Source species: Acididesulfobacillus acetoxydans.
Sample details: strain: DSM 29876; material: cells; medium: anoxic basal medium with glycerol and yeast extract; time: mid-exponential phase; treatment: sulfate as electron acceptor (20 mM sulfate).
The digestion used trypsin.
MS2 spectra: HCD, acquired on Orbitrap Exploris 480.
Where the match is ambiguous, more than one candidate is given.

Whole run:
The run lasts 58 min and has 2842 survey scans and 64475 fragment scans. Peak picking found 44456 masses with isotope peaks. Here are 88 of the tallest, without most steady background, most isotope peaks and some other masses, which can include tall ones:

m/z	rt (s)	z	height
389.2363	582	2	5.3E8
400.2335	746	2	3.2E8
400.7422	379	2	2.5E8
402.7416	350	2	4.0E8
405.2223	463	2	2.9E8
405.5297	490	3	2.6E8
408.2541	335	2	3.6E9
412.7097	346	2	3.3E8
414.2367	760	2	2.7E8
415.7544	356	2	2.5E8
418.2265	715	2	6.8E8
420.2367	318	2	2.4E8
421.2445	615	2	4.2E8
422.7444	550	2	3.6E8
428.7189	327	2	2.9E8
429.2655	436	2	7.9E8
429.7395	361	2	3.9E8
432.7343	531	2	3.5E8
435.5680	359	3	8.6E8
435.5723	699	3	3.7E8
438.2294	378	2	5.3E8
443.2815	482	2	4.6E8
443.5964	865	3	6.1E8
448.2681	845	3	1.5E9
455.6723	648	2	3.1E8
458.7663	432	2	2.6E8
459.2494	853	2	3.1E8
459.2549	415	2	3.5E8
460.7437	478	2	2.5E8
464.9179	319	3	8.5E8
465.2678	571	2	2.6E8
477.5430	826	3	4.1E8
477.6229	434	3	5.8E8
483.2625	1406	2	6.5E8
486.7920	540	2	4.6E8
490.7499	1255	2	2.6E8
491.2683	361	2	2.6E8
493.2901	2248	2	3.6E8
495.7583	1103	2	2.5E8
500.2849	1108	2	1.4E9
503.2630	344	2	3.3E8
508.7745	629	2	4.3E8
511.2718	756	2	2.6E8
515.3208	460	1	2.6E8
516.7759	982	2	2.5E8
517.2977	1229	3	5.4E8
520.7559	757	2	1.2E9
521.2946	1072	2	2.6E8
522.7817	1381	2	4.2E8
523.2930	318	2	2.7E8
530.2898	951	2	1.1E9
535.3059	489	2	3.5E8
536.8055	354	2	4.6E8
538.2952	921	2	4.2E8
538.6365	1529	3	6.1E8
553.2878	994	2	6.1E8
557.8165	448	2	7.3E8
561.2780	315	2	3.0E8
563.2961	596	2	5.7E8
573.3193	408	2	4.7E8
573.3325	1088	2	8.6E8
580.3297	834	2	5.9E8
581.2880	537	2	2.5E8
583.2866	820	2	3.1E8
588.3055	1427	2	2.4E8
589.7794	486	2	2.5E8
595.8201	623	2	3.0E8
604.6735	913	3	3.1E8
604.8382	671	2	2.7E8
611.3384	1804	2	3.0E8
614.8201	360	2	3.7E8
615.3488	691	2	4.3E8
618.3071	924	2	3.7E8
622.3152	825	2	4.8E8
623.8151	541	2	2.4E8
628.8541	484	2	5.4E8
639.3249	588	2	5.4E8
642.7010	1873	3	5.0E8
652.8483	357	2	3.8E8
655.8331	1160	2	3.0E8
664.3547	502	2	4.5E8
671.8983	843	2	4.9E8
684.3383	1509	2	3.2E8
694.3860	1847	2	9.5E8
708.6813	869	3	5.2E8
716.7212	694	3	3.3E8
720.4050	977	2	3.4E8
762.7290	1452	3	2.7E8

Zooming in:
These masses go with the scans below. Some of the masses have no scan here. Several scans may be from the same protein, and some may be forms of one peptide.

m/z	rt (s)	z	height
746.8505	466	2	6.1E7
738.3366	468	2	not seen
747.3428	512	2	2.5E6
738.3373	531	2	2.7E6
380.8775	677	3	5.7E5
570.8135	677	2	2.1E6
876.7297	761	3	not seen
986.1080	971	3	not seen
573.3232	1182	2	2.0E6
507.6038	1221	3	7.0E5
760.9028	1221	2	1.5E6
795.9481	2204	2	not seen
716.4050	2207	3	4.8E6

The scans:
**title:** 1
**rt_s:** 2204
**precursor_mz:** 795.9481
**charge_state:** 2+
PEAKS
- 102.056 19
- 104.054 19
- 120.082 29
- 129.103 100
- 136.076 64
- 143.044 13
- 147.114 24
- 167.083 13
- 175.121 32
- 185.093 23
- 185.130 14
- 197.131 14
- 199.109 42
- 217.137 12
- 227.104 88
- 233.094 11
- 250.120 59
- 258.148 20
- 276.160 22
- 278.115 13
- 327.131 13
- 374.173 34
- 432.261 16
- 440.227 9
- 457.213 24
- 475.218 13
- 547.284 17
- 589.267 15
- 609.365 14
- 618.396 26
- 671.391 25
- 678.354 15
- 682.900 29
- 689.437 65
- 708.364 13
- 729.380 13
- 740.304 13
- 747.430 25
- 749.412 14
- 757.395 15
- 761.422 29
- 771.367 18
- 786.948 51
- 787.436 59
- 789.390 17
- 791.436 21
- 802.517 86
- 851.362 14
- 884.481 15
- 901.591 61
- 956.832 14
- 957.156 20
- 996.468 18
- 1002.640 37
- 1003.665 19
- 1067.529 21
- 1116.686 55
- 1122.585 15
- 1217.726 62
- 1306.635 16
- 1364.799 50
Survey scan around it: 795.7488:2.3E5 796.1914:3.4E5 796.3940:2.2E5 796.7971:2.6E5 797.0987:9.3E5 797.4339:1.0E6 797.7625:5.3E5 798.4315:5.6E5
Marked peaks:
ion	m/z
imm E	102.056
imm F	120.082
y1	175.121
internal LA	185.130
a2	199.109
b2	227.104
b3	374.173
b4-H2O	457.213
b4	475.218
b5	589.267
y11^2	609.365
y5	618.396
y12^2	682.900
y6	689.437
y13^2	747.430
b7-H2O	771.367
prec-H2O^2	786.948
prec-NH3^2	787.436
b7	789.390
y7	802.517
y8	901.591
y9	1002.640
y10	1116.686
y11	1217.726
y12	1364.799
Shortlist: {"PEFTNTVLATKLTR": "secure"}

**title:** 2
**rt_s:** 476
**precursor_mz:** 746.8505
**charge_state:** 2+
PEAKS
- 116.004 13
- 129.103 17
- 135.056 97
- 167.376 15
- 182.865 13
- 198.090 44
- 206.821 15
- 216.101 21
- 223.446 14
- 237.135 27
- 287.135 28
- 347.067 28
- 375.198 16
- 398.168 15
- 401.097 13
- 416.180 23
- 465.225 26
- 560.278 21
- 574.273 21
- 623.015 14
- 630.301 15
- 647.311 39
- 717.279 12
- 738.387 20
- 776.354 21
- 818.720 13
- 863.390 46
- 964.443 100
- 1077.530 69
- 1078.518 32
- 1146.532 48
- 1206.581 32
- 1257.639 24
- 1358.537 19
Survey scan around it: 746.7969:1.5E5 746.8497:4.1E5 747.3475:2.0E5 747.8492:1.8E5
Marked peaks:
ion	m/z
y1-H2O	129.103
b3-H2O	198.090
b3	216.101
b4	287.135
y4	375.198
b5-H2O	398.168
b5	416.180
y6	560.278
b7	630.301
y7	647.311
y8	776.354
y9	863.390
y10	964.443
y11	1077.530
y12	1206.581
Shortlist: {"GSAAELTSESGQNGGK": "secure"}

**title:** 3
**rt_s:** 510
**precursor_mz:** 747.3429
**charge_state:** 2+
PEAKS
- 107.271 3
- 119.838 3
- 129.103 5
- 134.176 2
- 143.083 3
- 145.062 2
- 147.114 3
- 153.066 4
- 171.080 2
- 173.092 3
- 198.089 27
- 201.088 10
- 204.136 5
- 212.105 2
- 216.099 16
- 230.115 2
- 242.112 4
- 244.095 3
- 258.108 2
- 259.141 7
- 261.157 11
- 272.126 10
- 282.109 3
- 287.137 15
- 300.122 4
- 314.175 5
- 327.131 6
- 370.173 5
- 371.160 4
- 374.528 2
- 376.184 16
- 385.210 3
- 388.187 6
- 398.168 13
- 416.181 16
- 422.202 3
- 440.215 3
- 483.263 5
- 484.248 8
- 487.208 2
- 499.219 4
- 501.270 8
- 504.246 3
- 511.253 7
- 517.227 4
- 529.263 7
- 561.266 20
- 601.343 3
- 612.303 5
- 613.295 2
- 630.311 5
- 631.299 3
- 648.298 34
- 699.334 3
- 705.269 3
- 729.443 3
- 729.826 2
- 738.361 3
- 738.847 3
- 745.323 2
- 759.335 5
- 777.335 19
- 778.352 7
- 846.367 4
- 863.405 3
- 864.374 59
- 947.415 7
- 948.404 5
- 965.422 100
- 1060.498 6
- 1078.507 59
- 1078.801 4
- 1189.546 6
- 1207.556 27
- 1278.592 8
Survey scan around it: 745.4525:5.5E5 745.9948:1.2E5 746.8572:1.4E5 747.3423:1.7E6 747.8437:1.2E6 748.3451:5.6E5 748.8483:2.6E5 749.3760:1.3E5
Against scan 2, this peptide measures about 0.98 Da heavier. Recurring here: scan 2's b3, b4, b5 and b7. Shifted by that mass: that scan's y4 to 376.184, y6 to 561.266, y7 to 648.298, y8 to 777.335, y9 to 864.374.
Marked peaks:
ion	m/z
y1-H2O	129.103
internal AA	143.083
b2	145.062
y1	147.114
internal AE-CO	173.092
b3-H2O	198.089
internal AE	201.088
y2	204.136
internal SAA-H2O	212.105
b3	216.099
internal SAA	230.115
internal QN[Deamidated]	244.095
a4	259.141
y3	261.157
internal AAE	272.126
b4	287.137
internal AEL	314.175
y4	376.184
internal AAEL	385.210
a5	388.187
b5-H2O	398.168
b5	416.181
a6	501.270
y5	504.246
b6-H2O	511.253
b6	529.263
y6	561.266
b7-H2O	612.303
b7	630.311
y7	648.298
b8-H2O	699.334
y8-H2O	759.335
y8	777.335
y9-H2O	846.367
y9	864.374
y10-H2O	947.415
y10-NH3	948.404
y10	965.422
y11-H2O	1060.498
y11	1078.507
y12-H2O	1189.546
y12	1207.556
y13	1278.592
Shortlist: {"GSAAELTSESGQN[Deamidated]GGK": "secure"}

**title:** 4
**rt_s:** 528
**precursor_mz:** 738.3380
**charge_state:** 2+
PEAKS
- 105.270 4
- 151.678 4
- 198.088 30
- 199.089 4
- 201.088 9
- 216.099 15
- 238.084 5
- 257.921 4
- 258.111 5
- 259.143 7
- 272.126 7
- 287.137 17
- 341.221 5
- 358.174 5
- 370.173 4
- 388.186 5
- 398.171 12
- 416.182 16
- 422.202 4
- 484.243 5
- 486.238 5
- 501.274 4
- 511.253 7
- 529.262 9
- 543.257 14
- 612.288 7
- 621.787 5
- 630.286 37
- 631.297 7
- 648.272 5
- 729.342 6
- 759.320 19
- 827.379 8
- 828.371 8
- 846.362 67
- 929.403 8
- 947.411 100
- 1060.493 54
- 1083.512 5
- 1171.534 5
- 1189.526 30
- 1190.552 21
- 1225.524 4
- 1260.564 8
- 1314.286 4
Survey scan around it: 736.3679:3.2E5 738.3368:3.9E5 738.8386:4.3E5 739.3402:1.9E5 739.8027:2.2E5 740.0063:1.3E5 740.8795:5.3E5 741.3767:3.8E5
Against scan 2, the neutral mass is about 17.03 Da lighter. Recurring here: scan 2's b3, b4 and b5. Moved by the same mass: that scan's y4 to 358.174, y6 to 543.257, y7 to 630.286, y8 to 759.320, y9 to 846.362.
Marked peaks:
ion	m/z
b3-H2O	198.088
b3-H2O M+1	199.089
internal AE	201.088
b3	216.099
a4	259.143
internal AAE	272.126
b4	287.137
y4	358.174
a5	388.186
b5-H2O	398.171
b5	416.182
y5	486.238
b6-H2O	511.253
b6	529.262
y6	543.257
b7-H2O	612.288
y13-H2O^2	621.787
y7	630.286
prec-H2O^2	729.342
y8	759.320
b9-H2O	828.371
y9	846.362
y10-H2O	929.403
y10	947.411
y11	1060.493
y12-H2O	1171.534
y12	1189.526
y13	1260.564
Shortlist: {"GSAAELTSESGQN[Ammonia-loss]GGK": "uncertain", "GSAAELTSESGQ[Ammonia-loss]NGGK": "outside chance"}

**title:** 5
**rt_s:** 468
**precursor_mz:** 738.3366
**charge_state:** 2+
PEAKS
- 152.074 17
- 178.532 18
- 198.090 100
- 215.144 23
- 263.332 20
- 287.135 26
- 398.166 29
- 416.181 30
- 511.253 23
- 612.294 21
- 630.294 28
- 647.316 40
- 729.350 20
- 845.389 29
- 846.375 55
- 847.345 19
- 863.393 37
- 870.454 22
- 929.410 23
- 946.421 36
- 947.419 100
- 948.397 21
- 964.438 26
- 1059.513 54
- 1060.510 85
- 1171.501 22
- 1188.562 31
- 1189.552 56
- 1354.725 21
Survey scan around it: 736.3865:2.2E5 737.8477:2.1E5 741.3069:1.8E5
Marked peaks: nothing assigned
Shortlist: not identified

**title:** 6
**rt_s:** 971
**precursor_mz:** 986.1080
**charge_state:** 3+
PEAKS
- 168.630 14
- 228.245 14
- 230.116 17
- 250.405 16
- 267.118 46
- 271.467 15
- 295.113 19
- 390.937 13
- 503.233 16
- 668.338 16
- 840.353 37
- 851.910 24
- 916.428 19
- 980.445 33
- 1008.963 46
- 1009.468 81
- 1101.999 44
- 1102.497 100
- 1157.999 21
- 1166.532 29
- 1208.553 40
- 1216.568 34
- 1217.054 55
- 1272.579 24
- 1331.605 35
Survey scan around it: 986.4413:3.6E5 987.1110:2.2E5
Marked peaks:
ion	m/z
internal TQ	230.116
a2	267.118
b2	295.113
y8	840.353
y20^2	980.445
y21^2	1008.963
y21^2 M+1	1009.468
y22^2	1101.999
y22^2 M+1	1102.497
y23-NH3^2	1157.999
y23^2	1166.532
y12	1208.553
y24^2	1217.054
y25-NH3^2	1272.579
y26^2	1331.605
Shortlist: {"MYTQTQ[Deamidated]WGEEGGPGPKPAAEPGGDDSHR": "uncertain", "MYTQTQWGEEGGPGPKPAAEPGGDDSHR at M+1": "outside chance"}

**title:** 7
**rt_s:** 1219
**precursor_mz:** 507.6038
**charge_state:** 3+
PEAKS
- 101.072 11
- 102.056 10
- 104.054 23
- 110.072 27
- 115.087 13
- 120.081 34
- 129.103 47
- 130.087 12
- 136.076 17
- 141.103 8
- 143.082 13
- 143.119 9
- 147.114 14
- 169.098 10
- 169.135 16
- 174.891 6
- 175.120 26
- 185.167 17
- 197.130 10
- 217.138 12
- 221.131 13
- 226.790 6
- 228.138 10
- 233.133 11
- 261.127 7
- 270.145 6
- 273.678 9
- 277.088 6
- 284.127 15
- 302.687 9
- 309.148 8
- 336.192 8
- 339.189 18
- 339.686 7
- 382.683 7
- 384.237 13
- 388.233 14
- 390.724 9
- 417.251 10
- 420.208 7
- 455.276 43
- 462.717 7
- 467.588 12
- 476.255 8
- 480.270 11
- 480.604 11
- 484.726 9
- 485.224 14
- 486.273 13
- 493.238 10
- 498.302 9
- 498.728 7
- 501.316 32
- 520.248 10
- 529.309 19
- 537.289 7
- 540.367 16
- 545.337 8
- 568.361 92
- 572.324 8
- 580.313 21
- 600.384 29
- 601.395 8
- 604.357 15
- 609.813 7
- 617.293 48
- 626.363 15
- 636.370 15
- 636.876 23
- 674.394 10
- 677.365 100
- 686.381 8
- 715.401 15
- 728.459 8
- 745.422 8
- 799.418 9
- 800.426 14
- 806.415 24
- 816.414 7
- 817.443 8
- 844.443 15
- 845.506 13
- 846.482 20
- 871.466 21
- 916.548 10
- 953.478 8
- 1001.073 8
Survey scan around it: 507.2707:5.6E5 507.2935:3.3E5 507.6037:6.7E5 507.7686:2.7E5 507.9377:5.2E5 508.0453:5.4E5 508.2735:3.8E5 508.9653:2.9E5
Marked peaks:
ion	m/z
imm E	102.056
imm M	104.054
imm Y	136.076
y1	175.120
b4^2	228.138
y5^2	339.189
b3	384.237
y3	417.251
b4	455.276
prec-CH4SO^3	486.273
a5	540.367
b5	568.361
y4	580.313
y5	677.365
b6	715.401
y6	806.415
b7	844.443
Shortlist: {"RNLALM[Oxidation]EPYLER": "secure"}

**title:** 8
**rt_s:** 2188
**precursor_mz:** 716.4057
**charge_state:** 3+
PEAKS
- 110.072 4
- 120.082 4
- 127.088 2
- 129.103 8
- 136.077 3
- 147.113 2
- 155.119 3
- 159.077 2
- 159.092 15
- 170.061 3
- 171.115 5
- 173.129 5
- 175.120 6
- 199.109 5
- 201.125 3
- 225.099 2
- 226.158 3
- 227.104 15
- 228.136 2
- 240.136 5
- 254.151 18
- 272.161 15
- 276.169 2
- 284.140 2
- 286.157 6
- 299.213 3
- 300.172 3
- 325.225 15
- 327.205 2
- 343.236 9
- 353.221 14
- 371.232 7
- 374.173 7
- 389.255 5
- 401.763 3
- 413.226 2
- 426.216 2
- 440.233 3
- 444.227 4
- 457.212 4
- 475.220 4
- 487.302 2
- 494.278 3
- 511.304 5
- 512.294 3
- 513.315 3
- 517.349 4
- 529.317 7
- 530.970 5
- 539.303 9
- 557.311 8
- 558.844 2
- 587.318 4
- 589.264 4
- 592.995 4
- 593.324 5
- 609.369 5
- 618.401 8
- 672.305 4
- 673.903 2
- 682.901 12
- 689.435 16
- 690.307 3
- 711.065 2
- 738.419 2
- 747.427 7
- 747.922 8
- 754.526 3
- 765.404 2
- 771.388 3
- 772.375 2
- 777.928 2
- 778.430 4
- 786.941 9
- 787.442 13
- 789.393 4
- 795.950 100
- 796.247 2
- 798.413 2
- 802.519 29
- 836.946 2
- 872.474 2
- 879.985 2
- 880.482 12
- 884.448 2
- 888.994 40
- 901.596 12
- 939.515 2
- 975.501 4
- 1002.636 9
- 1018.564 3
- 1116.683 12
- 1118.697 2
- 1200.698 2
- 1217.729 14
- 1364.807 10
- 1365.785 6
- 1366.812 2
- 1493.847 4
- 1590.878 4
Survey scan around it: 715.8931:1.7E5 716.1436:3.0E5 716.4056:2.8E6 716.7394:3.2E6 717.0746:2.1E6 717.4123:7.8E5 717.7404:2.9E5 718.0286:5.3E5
Against scan 1, the neutral mass is about 556.31 Da heavier. Recurring here: scan 1's y8, y9, y10, y11, y11^2, y12, y12^2 and y13^2.
Marked peaks:
ion	m/z
imm F	120.082
internal GT	159.077
imm W	159.092
b2	171.115
internal TV-CO	173.129
y1	175.120
internal PE-CO	199.109
internal TV	201.125
internal PE	227.104
b3-H2O	254.151
b3	272.161
y2	276.169
internal WP	284.140
internal VW	286.157
a4	343.236
b4-H2O	353.221
b4	371.232
internal PEF	374.173
y3	389.255
y7^2	401.763
internal GTVW	444.227
internal PEFT	475.220
y4	517.349
a5	529.317
b5-H2O	539.303
b5	557.311
y10^2	558.844
internal PEFTN	589.264
y11^2	609.369
y5	618.401
y12-H2O^2	673.903
y12^2	682.901
y6	689.435
y13-H2O^2	738.419
y13^2	747.427
y13^2 M+1	747.922
b7-H2O	765.404
y14-H2O^2	786.941
y14-NH3^2	787.442
y14^2	795.950
y7	802.519
b16^2	879.985
y15-NH3^2	880.482
y15^2	888.994
y8	901.596
y9	1002.636
y10	1116.683
y11-NH3	1200.698
y11	1217.729
y12	1364.807
y13	1493.847
y14	1590.878
Shortlist: {"LGTVWPEFTNTVLATKLTR": "secure"}

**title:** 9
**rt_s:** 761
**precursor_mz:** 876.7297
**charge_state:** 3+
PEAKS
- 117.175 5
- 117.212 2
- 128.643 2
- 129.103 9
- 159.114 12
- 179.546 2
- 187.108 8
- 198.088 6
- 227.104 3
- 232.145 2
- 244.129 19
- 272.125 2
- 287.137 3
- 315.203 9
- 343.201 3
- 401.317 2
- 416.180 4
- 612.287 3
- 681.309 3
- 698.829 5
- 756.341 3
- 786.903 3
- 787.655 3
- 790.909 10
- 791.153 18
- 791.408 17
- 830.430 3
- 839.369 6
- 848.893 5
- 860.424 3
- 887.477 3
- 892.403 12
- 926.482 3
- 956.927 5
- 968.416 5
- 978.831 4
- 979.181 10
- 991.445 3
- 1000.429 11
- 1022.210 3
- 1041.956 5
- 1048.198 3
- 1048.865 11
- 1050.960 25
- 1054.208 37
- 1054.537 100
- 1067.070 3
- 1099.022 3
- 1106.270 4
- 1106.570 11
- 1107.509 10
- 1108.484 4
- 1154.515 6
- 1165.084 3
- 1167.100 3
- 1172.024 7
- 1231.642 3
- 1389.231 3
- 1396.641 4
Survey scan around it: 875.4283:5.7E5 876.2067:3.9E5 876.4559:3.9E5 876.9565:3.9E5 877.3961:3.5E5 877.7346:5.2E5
Marked peaks:
ion	m/z
b3-H2O	198.088
y2	232.145
b4	287.137
b5	416.180
y7	681.309
y15^2	698.829
y9	839.369
y10	968.416
y21-NH3^2	991.445
y22-NH3^2	1041.956
y12	1154.515
y15	1396.641
Shortlist: {"GSAAELTSESGQNGGKSVEGTGSSSMGR": "probable"}

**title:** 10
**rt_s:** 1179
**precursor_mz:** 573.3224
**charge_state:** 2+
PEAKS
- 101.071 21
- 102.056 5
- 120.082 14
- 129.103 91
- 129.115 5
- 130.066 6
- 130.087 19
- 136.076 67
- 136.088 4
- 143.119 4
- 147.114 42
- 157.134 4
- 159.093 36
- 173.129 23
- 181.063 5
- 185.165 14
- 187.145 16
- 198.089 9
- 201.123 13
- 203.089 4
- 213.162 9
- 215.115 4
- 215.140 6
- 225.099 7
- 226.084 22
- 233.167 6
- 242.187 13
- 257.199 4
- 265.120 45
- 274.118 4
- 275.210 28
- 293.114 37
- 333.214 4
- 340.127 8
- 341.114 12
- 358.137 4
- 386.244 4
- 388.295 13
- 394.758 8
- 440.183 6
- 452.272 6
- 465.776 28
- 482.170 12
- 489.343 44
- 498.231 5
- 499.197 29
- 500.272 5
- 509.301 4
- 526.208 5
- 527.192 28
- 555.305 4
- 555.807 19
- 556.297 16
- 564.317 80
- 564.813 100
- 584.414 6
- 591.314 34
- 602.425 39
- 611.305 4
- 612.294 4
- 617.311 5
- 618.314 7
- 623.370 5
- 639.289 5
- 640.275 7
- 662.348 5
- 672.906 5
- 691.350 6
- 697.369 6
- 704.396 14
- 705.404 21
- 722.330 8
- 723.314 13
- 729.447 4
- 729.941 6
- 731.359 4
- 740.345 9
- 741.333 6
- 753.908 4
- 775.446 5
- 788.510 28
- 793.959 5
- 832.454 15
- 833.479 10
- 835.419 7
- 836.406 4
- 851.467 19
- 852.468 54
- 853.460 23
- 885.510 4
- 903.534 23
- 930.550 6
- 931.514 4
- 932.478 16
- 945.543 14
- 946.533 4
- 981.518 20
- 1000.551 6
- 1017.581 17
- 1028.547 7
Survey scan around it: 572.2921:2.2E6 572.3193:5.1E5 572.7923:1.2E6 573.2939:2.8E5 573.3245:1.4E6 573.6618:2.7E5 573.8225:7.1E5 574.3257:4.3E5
Marked peaks:
ion	m/z
a1	101.071
y1-H2O	129.103
y1-NH3	130.087
y1	147.114
imm W	159.093
internal LT-CO	187.145
a2	215.115
internal LT	215.140
b2-H2O	225.099
b2-NH3	226.084
internal LK	242.187
y2-H2O	257.199
y2	275.210
b3-H2O	340.127
b3-NH3	341.114
b3	358.137
y6-NH3^2	386.244
y3	388.295
y6^2	394.758
y7^2	452.272
y4	489.343
b8^2	500.272
b4-H2O	526.208
b4-NH3	527.192
prec-H2O^2	564.317
prec-NH3^2	564.813
y5-H2O	584.414
y5	602.425
b5-H2O	639.289
b5-NH3	640.275
b6-H2O	740.345
b6-NH3	741.333
y6	788.510
y7	903.534
b8-H2O	981.518
y8-NH3	1000.551
y8	1017.581
Shortlist: {"QNDWLTLKK": "secure"}
Looks chimeric with: YEFIGNSSVK [z=2] - b2 293.114, y3 333.214, b3 440.183, y6 591.314, y7 704.396, y8 851.467

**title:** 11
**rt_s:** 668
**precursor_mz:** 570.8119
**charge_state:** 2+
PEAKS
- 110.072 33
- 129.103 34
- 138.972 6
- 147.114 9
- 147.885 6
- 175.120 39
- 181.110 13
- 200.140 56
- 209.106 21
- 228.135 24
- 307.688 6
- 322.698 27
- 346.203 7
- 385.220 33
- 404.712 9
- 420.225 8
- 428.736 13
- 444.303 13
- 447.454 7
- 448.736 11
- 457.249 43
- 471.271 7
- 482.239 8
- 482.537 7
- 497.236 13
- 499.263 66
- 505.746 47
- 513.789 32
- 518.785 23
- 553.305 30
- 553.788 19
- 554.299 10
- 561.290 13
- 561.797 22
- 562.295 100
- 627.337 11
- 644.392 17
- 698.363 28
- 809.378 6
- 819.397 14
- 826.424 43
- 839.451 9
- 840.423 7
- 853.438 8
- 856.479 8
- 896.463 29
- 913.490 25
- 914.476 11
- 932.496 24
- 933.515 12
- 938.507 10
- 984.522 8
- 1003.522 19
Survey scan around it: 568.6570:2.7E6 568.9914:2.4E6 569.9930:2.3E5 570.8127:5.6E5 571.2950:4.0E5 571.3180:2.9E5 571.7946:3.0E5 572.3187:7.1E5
Marked peaks:
ion	m/z
y1	175.120
a2	200.140
b2	228.135
y5^2	322.698
y7-NH3^2	420.225
y7^2	428.736
y3	444.303
y8-NH3^2	448.736
y8^2	457.249
b5	497.236
y9^2	513.789
prec-H2O^2	561.797
prec-NH3^2	562.295
y5	644.392
y7-NH3	839.451
y7	856.479
y8-NH3	896.463
y8	913.490
Shortlist: {"NLGPDAERLR": "secure"}

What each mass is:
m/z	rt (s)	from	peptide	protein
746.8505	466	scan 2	GSAAELTSESGQNGGK	4Fe-4S ferredoxin, iron-sulphur binding, conserved site (A0A8S0X498)
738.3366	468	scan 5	unassigned	-
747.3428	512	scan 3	GSAAELTSESGQN[Deamidated]GGK	4Fe-4S ferredoxin, iron-sulphur binding, conserved site (A0A8S0X498)
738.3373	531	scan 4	GSAAELTSESGQN[Ammonia-loss]GGK (uncertain)	4Fe-4S ferredoxin, iron-sulphur binding, conserved site (A0A8S0X498), if the peptide is right
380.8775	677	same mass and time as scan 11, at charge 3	NLGPDAERLR	4Fe-4S ferredoxin, iron-sulphur binding, conserved site (A0A8S0X498)
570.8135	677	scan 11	NLGPDAERLR	4Fe-4S ferredoxin, iron-sulphur binding, conserved site (A0A8S0X498)
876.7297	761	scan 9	GSAAELTSESGQNGGKSVEGTGSSSMGR	4Fe-4S ferredoxin, iron-sulphur binding, conserved site (A0A8S0X498)
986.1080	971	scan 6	MYTQTQ[Deamidated]WGEEGGPGPKPAAEPGGDDSHR (only a guess)	4Fe-4S ferredoxin, iron-sulphur binding, conserved site (A0A8S0X498), if the peptide is right
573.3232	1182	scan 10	QNDWLTLKK	rqcH
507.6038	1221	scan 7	RNLALM[Oxidation]EPYLER	4Fe-4S ferredoxin, iron-sulphur binding, conserved site (A0A8S0X498)
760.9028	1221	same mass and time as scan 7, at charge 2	RNLALM[Oxidation]EPYLER	4Fe-4S ferredoxin, iron-sulphur binding, conserved site (A0A8S0X498)
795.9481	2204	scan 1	PEFTNTVLATKLTR	4Fe-4S ferredoxin, iron-sulphur binding, conserved site (A0A8S0X498)
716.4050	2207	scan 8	LGTVWPEFTNTVLATKLTR	4Fe-4S ferredoxin, iron-sulphur binding, conserved site (A0A8S0X498)

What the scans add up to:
- Scans 1, 2, 3, 7, 8, 9 and 11: 6 peptides of 4Fe-4S ferredoxin, iron-sulphur binding, conserved site (DEACI_1303, A0A8S0X498). These scans cover residues 64-73, 142-160, 187-214 and 288-299 of its 472 residues. Scans 4 and 6 may belong here too.